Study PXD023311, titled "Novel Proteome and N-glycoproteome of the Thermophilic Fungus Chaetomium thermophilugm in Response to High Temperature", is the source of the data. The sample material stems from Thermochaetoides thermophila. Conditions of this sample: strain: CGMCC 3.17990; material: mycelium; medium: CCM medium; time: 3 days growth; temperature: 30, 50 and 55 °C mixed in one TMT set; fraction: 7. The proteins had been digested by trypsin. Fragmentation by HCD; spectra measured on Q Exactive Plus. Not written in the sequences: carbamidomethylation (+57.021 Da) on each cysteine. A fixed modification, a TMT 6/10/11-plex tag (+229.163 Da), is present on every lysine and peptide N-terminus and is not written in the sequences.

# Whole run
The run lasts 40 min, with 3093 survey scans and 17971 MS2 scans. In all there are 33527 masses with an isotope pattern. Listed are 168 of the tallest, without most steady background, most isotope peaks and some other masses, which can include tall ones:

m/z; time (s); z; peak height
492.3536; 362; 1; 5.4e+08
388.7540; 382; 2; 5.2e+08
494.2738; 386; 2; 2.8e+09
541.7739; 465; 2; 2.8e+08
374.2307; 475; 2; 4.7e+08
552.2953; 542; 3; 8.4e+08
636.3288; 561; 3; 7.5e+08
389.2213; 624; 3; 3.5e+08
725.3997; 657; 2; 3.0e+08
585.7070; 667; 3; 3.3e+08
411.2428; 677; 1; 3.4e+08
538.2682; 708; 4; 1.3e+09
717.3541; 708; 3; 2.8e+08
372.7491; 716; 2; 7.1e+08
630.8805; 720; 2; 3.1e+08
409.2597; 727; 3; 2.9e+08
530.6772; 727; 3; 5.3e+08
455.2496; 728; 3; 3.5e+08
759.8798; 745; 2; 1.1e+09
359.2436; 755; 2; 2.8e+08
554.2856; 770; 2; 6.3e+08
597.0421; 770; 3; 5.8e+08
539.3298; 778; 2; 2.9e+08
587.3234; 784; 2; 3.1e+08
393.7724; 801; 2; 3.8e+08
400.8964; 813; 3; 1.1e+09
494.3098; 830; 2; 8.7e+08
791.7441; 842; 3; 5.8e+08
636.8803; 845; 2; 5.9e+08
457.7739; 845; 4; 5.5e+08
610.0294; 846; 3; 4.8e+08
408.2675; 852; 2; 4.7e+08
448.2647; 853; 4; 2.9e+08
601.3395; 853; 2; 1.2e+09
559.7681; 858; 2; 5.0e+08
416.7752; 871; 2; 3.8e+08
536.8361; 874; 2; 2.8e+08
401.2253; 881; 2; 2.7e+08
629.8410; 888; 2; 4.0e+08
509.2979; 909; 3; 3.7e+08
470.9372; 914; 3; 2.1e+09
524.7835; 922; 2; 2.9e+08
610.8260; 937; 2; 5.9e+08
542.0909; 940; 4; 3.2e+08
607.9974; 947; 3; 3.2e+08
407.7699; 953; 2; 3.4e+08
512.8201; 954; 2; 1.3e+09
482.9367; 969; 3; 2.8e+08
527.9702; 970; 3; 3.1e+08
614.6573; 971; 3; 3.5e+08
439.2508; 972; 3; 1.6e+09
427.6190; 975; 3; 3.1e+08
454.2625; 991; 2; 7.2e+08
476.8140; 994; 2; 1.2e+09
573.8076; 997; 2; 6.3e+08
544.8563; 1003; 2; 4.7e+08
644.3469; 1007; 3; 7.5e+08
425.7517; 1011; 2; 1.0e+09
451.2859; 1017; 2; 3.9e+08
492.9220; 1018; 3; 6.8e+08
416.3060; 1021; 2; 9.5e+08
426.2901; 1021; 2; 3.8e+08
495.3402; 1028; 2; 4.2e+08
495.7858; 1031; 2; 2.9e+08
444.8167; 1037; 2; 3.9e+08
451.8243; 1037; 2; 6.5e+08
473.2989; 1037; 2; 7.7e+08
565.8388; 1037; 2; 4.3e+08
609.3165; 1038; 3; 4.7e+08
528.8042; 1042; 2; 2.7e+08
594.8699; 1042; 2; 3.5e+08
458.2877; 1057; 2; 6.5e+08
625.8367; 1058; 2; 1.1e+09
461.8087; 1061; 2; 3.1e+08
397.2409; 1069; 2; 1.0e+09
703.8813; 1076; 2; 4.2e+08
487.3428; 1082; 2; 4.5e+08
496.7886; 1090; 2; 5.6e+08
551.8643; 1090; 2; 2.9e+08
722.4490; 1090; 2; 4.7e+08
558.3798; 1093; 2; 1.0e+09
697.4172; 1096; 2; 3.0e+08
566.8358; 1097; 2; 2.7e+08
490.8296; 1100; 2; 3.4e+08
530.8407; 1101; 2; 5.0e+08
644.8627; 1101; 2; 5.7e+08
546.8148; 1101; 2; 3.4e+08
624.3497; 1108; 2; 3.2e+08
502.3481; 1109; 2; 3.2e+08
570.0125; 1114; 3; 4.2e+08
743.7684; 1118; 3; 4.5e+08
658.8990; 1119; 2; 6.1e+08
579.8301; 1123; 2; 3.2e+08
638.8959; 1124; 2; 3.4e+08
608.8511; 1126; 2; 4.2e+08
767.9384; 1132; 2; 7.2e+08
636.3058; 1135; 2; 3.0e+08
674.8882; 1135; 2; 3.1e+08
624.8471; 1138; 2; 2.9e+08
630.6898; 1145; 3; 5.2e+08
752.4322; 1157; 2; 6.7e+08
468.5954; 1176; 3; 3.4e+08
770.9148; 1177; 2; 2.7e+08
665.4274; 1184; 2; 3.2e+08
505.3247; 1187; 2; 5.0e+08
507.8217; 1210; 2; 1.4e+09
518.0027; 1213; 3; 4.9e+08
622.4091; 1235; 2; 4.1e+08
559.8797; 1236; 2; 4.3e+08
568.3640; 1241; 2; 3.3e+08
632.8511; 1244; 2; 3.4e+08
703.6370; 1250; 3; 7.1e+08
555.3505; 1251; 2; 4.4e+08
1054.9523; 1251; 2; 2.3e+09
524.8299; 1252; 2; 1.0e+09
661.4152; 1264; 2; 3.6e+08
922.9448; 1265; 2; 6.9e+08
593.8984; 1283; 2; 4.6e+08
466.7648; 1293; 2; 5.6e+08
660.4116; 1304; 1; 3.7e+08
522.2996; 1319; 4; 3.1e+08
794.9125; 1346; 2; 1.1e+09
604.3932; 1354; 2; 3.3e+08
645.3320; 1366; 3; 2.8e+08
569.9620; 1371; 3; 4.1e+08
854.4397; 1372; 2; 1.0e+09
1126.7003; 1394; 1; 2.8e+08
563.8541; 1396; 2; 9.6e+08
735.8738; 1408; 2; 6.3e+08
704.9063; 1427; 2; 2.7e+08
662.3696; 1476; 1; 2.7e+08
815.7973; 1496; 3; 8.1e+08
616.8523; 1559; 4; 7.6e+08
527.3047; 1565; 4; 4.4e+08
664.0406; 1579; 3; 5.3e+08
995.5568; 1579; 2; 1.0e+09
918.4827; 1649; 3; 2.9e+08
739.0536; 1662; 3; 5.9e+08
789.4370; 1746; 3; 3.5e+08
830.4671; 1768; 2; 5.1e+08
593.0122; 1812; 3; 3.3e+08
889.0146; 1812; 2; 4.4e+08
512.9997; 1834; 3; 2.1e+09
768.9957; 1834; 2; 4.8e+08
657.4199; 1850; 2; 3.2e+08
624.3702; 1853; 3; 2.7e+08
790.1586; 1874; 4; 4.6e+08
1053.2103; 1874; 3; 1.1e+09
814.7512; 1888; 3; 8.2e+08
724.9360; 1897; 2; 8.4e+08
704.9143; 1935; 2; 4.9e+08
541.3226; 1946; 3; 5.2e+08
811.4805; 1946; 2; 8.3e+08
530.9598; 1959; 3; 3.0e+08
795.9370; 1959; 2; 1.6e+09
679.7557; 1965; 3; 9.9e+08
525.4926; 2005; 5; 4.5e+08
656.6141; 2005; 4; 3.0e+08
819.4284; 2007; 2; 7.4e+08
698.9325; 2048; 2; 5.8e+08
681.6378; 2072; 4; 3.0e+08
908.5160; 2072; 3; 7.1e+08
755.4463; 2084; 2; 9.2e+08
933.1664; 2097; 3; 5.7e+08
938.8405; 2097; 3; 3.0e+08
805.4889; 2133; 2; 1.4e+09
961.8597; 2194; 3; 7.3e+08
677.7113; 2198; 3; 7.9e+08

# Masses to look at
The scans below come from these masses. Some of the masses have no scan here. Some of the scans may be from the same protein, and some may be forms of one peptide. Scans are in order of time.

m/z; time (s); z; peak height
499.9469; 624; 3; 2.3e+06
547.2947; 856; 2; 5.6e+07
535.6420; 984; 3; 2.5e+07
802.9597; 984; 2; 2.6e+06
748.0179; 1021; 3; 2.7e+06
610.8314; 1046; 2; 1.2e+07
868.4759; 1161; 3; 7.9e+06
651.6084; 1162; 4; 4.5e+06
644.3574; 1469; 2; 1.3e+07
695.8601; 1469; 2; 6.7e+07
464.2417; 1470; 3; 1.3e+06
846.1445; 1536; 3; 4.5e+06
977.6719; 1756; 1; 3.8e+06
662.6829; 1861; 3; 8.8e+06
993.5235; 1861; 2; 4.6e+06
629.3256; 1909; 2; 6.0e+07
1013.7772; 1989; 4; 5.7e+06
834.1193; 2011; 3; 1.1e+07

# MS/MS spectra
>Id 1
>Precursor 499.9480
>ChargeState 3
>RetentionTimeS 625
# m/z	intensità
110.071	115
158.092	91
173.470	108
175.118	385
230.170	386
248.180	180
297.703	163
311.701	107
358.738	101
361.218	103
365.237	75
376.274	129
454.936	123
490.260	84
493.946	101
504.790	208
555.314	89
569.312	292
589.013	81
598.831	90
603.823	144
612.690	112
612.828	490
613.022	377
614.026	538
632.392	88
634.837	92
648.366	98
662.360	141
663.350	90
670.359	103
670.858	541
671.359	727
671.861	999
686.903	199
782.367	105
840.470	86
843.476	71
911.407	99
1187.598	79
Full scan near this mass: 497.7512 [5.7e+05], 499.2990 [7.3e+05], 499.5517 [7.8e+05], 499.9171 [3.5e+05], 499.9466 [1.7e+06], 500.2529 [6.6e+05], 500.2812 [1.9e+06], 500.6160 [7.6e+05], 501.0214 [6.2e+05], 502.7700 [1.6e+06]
Labelled peaks: 175.118 [y1 +R] | 361.218 [y3 +SV] | 490.260 [y4 +E] | 782.367 [y6 +YE] | 911.407 [y7 +E] | 358.738 [b2++ +KE] | 504.790 [b4++ +YE] | 569.312 [b5++ +E] | 612.828 [b6++ +S] | 662.360 [b7++ +V] | 158.092 [y1-NH3] | 603.823 [b6-H2O++] | 493.946 [parent-H2O+++] | 230.170 [tag ion]
Proposed sequence: KEYEESVR
Conf.: 0.99
Could also be: none found

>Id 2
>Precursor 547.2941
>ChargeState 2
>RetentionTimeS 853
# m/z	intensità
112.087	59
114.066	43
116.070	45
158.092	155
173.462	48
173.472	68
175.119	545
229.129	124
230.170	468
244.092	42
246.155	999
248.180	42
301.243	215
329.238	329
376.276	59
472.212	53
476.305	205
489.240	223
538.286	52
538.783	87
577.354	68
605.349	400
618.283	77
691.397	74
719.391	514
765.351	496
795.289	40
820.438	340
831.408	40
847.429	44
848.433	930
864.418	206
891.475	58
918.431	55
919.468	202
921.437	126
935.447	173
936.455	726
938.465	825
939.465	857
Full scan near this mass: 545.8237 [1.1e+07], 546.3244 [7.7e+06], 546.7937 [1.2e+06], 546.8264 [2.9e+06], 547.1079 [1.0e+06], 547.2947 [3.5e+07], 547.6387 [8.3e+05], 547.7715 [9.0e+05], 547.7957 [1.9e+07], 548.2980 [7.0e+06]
Labelled peaks: 175.119 [y1 +R] | 246.155 [y2 +A] | 489.240 [y4 +NE] | 618.283 [y5 +E] | 765.351 [y6 +F] | 329.238 [b1 +V] | 476.305 [b2 +F] | 605.349 [b3 +E] | 719.391 [b4 +N] | 848.433 [b5 +E] | 919.468 [b6 +A] | 158.092 [y1-NH3] | 229.129 [y2-NH3] | 472.212 [y4-NH3] | 831.408 [b5-NH3] | 301.243 [a1] | 577.354 [a3] | 691.397 [a4] | 820.438 [a5] | 891.475 [a6] | 538.286 [parent-H2O++] | 538.783 [parent-NH3++] | 244.092 [EN internal] | 112.087 [R-NH3 immonium] | 230.170 [tag ion]
Proposed sequence: VFENEAR
Conf.: 0.99
Could also be: none found

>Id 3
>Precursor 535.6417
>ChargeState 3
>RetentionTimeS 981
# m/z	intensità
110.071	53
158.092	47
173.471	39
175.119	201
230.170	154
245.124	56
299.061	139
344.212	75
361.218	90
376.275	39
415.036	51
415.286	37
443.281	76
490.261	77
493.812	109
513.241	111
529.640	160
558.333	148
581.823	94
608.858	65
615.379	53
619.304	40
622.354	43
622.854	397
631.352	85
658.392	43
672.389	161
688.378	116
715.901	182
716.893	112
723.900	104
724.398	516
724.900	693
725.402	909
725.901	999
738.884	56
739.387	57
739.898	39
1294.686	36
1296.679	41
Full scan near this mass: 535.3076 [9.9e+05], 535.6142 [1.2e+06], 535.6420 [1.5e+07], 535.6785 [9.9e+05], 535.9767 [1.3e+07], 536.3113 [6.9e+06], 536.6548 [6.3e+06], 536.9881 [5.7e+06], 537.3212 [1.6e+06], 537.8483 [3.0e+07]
Labelled peaks: 175.119 [y1 +R] | 361.218 [y3 +VS] | 490.261 [y4 +E] | 619.304 [y5 +E] | 581.823 [y7++ +WK] | 631.352 [y8++ +V] | 344.212 [b1 +N] | 443.281 [b2 +V] | 493.812 [b4++ +WK] | 558.333 [b5++ +E] | 622.854 [b6++ +E] | 672.389 [b7++ +V] | 715.901 [b8++ +S] | 158.092 [y1-NH3] | 245.124 [y2-NH3] | 622.354 [y8-H2O++] | 415.286 [a2] | 529.640 [parent-H2O+++] | 230.170 [tag ion]
Proposed sequence: NVWKEEVSR
Conf.: 0.99
Could also be: none found

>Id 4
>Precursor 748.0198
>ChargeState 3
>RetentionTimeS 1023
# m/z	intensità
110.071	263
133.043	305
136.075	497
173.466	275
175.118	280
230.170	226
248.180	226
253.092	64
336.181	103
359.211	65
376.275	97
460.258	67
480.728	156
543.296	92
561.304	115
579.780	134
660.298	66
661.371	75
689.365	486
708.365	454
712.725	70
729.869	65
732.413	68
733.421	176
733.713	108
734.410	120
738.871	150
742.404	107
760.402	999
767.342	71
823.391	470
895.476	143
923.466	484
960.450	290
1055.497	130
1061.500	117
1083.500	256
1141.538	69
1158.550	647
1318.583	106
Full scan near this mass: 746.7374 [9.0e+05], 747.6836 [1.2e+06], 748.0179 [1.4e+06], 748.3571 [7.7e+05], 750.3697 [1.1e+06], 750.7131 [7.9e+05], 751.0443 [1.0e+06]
Labelled peaks: 175.118 [y1 +R] | 708.365 [y6] | 823.391 [y7 +D] | 960.450 [y8 +H] | 480.728 [y8++] | 1061.500 [y9 +T] | 1158.550 [y10 +P] | 579.780 [y10++] | 1318.583 [y11 +C] | 359.211 [b1 +E] | 460.258 [b2 +T] | 561.304 [b3 +T] | 689.365 [b4 +Q] | 760.402 [b5 +A] | 923.466 [b6 +Y] | 1083.500 [b7 +C] | 767.342 [b11++] | 1141.538 [y10-NH3] | 543.296 [b3-H2O] | 661.371 [a4] | 895.476 [a6] | 1055.497 [a7] | 253.092 [HD internal] | 110.071 [H immonium] | 133.043 [C(cam) immonium] | 136.075 [Y immonium] | 230.170 [tag ion]
Proposed sequence: ETTQAYCPTHDSFLADR with an M+1 precursor
Conf.: 0.99
Could also be: none found

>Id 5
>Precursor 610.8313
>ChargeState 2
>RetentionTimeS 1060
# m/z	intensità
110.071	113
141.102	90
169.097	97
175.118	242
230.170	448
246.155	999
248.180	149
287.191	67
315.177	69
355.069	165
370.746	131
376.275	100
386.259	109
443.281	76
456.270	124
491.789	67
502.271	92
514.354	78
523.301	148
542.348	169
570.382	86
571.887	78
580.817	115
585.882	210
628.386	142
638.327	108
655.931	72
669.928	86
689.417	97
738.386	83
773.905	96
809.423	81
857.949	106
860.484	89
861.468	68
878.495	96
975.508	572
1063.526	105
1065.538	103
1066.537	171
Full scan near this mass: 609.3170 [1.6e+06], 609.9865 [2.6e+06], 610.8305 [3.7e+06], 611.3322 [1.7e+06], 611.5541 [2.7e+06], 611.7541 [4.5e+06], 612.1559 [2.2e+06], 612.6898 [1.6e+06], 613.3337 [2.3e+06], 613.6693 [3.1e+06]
Labelled peaks: 175.118 [y1 +R] | 246.155 [y2 +A] | 287.191 [b1 +G] | 386.259 [b2 +V] | 443.281 [b3 +G] | 542.348 [b4 +V] | 689.417 [b5 +F] | 860.484 [b7 +GN] | 975.508 [b8 +N(+0.98)] | 514.354 [a4] | 230.170 [tag ion]
Proposed sequence: GVGVFGNN(+0.98)AR
Conf.: 0.99
Could also be: none found

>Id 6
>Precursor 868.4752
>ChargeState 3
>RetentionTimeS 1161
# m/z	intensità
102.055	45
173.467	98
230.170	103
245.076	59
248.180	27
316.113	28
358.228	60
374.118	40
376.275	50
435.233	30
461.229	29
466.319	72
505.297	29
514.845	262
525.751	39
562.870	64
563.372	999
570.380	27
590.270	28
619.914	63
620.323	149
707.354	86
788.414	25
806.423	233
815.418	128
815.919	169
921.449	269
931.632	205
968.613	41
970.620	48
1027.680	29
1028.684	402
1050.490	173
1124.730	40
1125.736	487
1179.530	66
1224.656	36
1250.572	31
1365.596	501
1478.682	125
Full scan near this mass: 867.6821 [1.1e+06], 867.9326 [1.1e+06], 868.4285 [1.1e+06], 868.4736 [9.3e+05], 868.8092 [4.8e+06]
Labelled peaks: 376.275 [y1 +K] | 931.632 [y4 +PTK] | 466.319 [y4++] | 1028.684 [y5 +P] | 514.845 [y5++] | 1125.736 [y6 +P] | 563.372 [y6++] | 619.914 [y7++ +I] | 358.228 [b1 +Q] | 505.297 [b2 +F] | 620.323 [b3 +D] | 707.354 [b4 +S] | 806.423 [b5 +V] | 921.449 [b6 +D] | 1050.490 [b7 +E] | 1179.530 [b8 +E] | 1250.572 [b9 +A] | 1365.596 [b10 +D] | 1478.682 [b11 +I] | 788.414 [b5-H2O] | 245.076 [DE internal] | 316.113 [EAD internal] | 374.118 [DEE internal] | 102.055 [E immonium] | 230.170 [tag ion]
Proposed sequence: QFDSVDEEADIPPPTKK
Conf.: 0.99
Could also be: none found

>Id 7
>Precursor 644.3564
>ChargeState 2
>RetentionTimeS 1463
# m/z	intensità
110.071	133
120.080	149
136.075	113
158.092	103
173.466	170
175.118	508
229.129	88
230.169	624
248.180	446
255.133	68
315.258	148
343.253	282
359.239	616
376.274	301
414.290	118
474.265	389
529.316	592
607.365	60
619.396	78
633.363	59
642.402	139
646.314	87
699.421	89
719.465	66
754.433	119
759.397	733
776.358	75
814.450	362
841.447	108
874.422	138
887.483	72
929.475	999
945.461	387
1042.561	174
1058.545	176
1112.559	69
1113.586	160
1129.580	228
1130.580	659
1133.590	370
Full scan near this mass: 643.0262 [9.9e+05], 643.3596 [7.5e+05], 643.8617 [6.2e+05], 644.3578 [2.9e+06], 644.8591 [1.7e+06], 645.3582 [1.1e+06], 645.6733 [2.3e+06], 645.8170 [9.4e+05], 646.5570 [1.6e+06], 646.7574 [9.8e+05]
Labelled peaks: 175.118 [y1 +R] | 359.239 [y3 +LA] | 474.265 [y4 +D] | 646.314 [y6 +GD] | 759.397 [y7 +L] | 874.422 [y8 +D] | 945.461 [y9 +A] | 343.253 [b1 +L] | 414.290 [b2 +A] | 529.316 [b3 +D] | 642.402 [b4 +L] | 699.421 [b5 +G] | 814.450 [b6 +D] | 929.475 [b7 +D] | 1042.561 [b8 +L] | 1113.586 [b9 +A] | 158.092 [y1-NH3] | 229.129 [y2-NH3] | 315.258 [a1] | 230.169 [tag ion]
Proposed sequence: LADLGDDLAR
Conf.: 0.99
Could also be: none found

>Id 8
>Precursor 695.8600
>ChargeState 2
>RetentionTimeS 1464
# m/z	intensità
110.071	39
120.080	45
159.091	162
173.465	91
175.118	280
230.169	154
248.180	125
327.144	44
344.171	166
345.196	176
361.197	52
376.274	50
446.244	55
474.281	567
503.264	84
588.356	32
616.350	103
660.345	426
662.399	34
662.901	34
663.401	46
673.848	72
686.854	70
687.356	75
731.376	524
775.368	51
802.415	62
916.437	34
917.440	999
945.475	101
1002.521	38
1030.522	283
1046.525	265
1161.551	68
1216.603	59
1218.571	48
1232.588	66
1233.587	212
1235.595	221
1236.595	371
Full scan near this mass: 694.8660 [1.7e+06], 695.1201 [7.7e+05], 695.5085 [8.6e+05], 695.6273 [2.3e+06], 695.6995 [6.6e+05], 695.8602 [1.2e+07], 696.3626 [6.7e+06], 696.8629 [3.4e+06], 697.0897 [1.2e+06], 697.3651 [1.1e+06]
Labelled peaks: 175.118 [y1 +R] | 361.197 [y2 +W] | 474.281 [y3 +I] | 660.345 [y5 +AD] | 775.368 [y6 +D] | 945.475 [y8 +GI] | 1046.525 [y9 +T] | 345.196 [b1 +D] | 446.244 [b2 +T] | 503.264 [b3 +G] | 616.350 [b4 +I] | 731.376 [b5 +D] | 802.415 [b6 +A] | 917.440 [b7 +D] | 1030.522 [b8 +I] | 1216.603 [b9 +W] | 344.171 [y2-NH3] | 588.356 [a4] | 686.854 [parent-H2O++] | 159.091 [W immonium] | 230.169 [tag ion] | 687.356 [parent-H2O++ isotope]
Proposed sequence: DTGIDADIWR
Conf.: 0.99
Could also be: none found

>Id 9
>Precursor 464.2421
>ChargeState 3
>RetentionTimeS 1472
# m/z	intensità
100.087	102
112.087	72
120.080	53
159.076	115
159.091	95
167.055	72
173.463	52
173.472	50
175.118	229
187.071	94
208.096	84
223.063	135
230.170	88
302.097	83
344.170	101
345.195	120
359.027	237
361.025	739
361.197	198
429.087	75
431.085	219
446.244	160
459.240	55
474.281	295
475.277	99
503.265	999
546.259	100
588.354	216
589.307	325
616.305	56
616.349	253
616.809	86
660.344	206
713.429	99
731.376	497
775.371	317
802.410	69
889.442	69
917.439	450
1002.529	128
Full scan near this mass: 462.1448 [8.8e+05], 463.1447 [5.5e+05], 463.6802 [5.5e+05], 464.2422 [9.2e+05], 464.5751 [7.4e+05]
Same neutral mass as scan 8, at another charge and at about the same time. The peaks in common include scan 8's b5, b6, b7, y1, y2, y3, y5 and y6.
Labelled peaks: 175.118 [y1 +R] | 361.197 [y2 +W] | 474.281 [y3 +I] | 589.307 [y4 +D] | 660.344 [y5 +A] | 775.371 [y6 +D] | 345.195 [b1 +D] | 446.244 [b2 +T] | 503.265 [b3 +G] | 616.349 [b4 +I] | 731.376 [b5 +D] | 802.410 [b6 +A] | 917.439 [b7 +D] | 344.170 [y2-NH3] | 588.354 [a4] | 889.442 [a7] | 159.076 [TG internal] | 187.071 [DA internal] | 302.097 [DAD internal] | 112.087 [R-NH3 immonium] | 159.091 [W immonium] | 230.170 [tag ion]
Proposed sequence: DTGIDADIWR
Conf.: 0.99
Could also be: none found

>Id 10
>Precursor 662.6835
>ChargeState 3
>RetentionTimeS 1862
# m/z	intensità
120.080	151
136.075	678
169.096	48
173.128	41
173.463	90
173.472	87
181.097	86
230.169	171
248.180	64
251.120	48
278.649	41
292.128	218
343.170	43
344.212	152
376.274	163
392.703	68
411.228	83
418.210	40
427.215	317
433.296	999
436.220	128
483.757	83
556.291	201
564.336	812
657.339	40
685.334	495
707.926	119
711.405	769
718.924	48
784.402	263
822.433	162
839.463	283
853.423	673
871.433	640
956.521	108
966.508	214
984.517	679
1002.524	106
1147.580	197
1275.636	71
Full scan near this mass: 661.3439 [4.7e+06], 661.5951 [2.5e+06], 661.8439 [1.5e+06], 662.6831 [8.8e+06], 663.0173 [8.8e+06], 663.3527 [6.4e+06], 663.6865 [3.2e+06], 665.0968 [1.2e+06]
Labelled peaks: 376.274 [y1 +K] | 433.296 [y2 +G] | 564.336 [y3 +M] | 711.405 [y4 +F] | 839.463 [y5 +Q] | 1002.524 [y6 +Y] | 344.212 [b1 +N] | 556.291 [b3 +PD] | 685.334 [b4 +E] | 784.402 [b5 +V] | 871.433 [b6 +S] | 984.517 [b7 +L] | 1147.580 [b8 +Y] | 1275.636 [b9 +Q] | 822.433 [y5-NH3] | 853.423 [b6-H2O] | 966.508 [b7-H2O] | 657.339 [a4] | 956.521 [a7] | 292.128 [YQ internal] | 120.080 [F immonium] | 136.075 [Y immonium] | 230.169 [tag ion]
Proposed sequence: NPDEVSLYQFMGK
Conf.: 0.99
Could also be: none found

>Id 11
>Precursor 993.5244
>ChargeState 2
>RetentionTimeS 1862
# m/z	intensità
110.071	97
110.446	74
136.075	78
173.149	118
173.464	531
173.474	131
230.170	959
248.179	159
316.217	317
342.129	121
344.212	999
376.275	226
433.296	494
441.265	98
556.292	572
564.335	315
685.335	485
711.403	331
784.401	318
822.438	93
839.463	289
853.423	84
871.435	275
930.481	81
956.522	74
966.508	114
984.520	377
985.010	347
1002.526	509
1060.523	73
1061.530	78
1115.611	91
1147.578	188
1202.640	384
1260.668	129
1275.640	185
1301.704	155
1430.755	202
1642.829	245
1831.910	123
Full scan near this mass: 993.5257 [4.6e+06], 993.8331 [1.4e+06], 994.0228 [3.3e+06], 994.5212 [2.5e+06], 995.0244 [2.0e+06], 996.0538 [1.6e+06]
The same neutral mass as scan 10, at another charge and at about the same time. The peaks in common include that scan's b8, b9, y1, y2, y3, y4, y5 and y6.
Labelled peaks: 376.275 [y1 +K] | 433.296 [y2 +G] | 564.335 [y3 +M] | 711.403 [y4 +F] | 839.463 [y5 +Q] | 1002.526 [y6 +Y] | 1115.611 [y7 +L] | 1202.640 [y8 +S] | 1301.704 [y9 +V] | 1430.755 [y10 +E] | 1642.829 [y12 +PD] | 344.212 [b1 +N] | 441.265 [b2 +P] | 556.292 [b3 +D] | 685.335 [b4 +E] | 784.401 [b5 +V] | 871.435 [b6 +S] | 984.520 [b7 +L] | 1147.578 [b8 +Y] | 1275.640 [b9 +Q] | 822.438 [y5-NH3] | 853.423 [b6-H2O] | 966.508 [b7-H2O] | 316.217 [a1] | 956.522 [a7] | 985.010 [parent-NH3++] | 342.129 [PDE internal] | 136.075 [Y immonium] | 230.170 [tag ion]
Proposed sequence: NPDEVSLYQFMGK
Conf.: 0.99
Could also be: none found

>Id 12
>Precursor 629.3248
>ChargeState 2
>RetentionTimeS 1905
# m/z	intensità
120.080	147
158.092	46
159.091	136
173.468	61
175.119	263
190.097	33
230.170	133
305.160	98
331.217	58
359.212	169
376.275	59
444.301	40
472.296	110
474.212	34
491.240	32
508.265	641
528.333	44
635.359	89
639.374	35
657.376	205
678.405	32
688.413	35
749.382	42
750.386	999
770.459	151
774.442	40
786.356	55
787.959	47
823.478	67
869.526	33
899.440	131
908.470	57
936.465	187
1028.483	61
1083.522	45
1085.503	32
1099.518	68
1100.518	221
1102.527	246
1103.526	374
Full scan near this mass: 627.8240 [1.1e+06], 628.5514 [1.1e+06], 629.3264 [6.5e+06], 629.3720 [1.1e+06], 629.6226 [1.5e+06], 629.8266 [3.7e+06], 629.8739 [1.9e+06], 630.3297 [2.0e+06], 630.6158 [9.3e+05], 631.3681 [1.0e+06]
Labelled peaks: 175.119 [y1 +R] | 508.265 [y3 +WF] | 786.356 [y5 +YD] | 899.440 [y6 +I] | 359.212 [b1 +E] | 472.296 [b2 +I] | 635.359 [b3 +Y] | 750.386 [b4 +D] | 936.465 [b5 +W] | 1083.522 [b6 +F] | 158.092 [y1-NH3] | 305.160 [y2-NH3] | 491.240 [y3-NH3] | 331.217 [a1] | 444.301 [a2] | 908.470 [a5] | 120.080 [F immonium] | 159.091 [W immonium] | 230.170 [tag ion]
Proposed sequence: EIYDWFR
Conf.: 0.99
Could also be: none found

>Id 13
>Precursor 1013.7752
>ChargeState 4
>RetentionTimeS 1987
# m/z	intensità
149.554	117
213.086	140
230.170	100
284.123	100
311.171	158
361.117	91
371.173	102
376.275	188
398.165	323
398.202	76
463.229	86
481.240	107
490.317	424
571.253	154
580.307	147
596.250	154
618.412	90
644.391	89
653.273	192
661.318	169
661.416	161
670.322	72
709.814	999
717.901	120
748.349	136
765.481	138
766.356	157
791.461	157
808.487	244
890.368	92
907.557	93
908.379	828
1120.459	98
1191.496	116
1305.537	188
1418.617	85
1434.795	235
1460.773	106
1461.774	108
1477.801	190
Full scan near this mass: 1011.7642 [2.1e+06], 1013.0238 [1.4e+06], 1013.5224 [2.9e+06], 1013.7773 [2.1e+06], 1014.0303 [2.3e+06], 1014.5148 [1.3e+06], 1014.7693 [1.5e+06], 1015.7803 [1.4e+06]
Labelled peaks: no assignments
Proposed sequence: no reliable match

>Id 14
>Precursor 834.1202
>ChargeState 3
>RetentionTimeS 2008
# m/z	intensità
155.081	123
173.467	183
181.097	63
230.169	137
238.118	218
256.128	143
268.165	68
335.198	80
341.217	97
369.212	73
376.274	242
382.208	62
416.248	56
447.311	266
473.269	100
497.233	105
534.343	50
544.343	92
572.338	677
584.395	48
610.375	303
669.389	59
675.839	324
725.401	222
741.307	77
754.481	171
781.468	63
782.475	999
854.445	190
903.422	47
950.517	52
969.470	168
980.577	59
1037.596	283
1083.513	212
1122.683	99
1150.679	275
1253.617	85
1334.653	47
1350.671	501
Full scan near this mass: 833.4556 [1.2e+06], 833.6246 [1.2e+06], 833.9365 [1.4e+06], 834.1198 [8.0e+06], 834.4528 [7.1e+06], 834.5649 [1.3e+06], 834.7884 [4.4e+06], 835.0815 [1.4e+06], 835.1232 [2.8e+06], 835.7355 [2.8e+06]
Labelled peaks: 376.274 [y1 +K] | 447.311 [y2 +A] | 610.375 [y3 +Y] | 725.401 [y4 +D] | 854.445 [y5 +E] | 969.470 [y6 +D] | 1083.513 [y7 +N] | 1253.617 [y9 +GL] | 1350.671 [y10 +P] | 675.839 [y10++] | 416.248 [b1 +W] | 473.269 [b2 +G] | 572.338 [b3 +V] | 669.389 [b4 +P] | 782.475 [b5 +I] | 980.577 [b7 +PT] | 1037.596 [b8 +G] | 1150.679 [b9 +L] | 544.343 [a3] | 754.481 [a5] | 1122.683 [a9] | 155.081 [PG internal] | 238.118 [PTG-H2O internal] | 256.128 [PTG internal] | 268.165 [GLP internal] | 369.212 [IPTG internal] | 382.208 [PGLN internal] | 497.233 [PGLND internal] | 230.169 [tag ion]
Proposed sequence: WGVPIPTGLPGLNDEDYAK
Conf.: 0.99
Could also be: none found

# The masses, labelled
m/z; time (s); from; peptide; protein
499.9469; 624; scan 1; KEYEESVR; WW domain-containing protein (G0SI52)
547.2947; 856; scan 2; VFENEAR; Putative ribosome associated protein (G0RYD6)
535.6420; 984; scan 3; NVWKEEVSR; Putative ribosome associated protein (G0RYD6)
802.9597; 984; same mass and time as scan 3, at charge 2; NVWKEEVSR; Putative ribosome associated protein (G0RYD6)
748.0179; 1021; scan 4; ETTQAYCPTHDSFLADR with an M+1 precursor; methionine--tRNA ligase (G0S6M0)
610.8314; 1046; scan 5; GVGVFGNN(+0.98)AR; methionine--tRNA ligase (G0S6M0)
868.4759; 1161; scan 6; QFDSVDEEADIPPPTKK; Putative ribosome associated protein (G0RYD6)
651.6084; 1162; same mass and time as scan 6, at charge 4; QFDSVDEEADIPPPTKK; Putative ribosome associated protein (G0RYD6)
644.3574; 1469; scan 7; LADLGDDLAR; WW domain-containing protein (G0SI52)
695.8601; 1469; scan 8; DTGIDADIWR; methionine--tRNA ligase (G0S6M0)
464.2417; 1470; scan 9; DTGIDADIWR; methionine--tRNA ligase (G0S6M0)
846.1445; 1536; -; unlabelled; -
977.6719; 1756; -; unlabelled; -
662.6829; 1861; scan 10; NPDEVSLYQFMGK; methionine--tRNA ligase (G0S6M0)
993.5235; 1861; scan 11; NPDEVSLYQFMGK; methionine--tRNA ligase (G0S6M0)
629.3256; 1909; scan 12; EIYDWFR; methionine--tRNA ligase (G0S6M0)
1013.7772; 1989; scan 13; unlabelled; -
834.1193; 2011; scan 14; WGVPIPTGLPGLNDEDYAK; methionine--tRNA ligase (G0S6M0)

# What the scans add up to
- Scans 1 and 7: 2 peptides of WW domain-containing protein (CTHT_0074530, G0SI52, Chaetomium thermophilum). These scans cover residues 7-16 and 318-325 of its 379 residues.
- Scans 2, 3 and 6: 3 peptides of Putative ribosome associated protein (CTHT_0006310, G0RYD6, Chaetomium thermophilum). These scans cover residues 167-183, 197-203 and 421-429 of its 446 residues.
- Scans 4, 5, 8, 9, 10, 11, 12 and 14: 6 peptides of methionine--tRNA ligase (CTHT_0026690, G0S6M0, Chaetomium thermophilum). These scans cover residues 93-99, 134-150, 266-284, 321-333 and 375-394 of its 676 residues.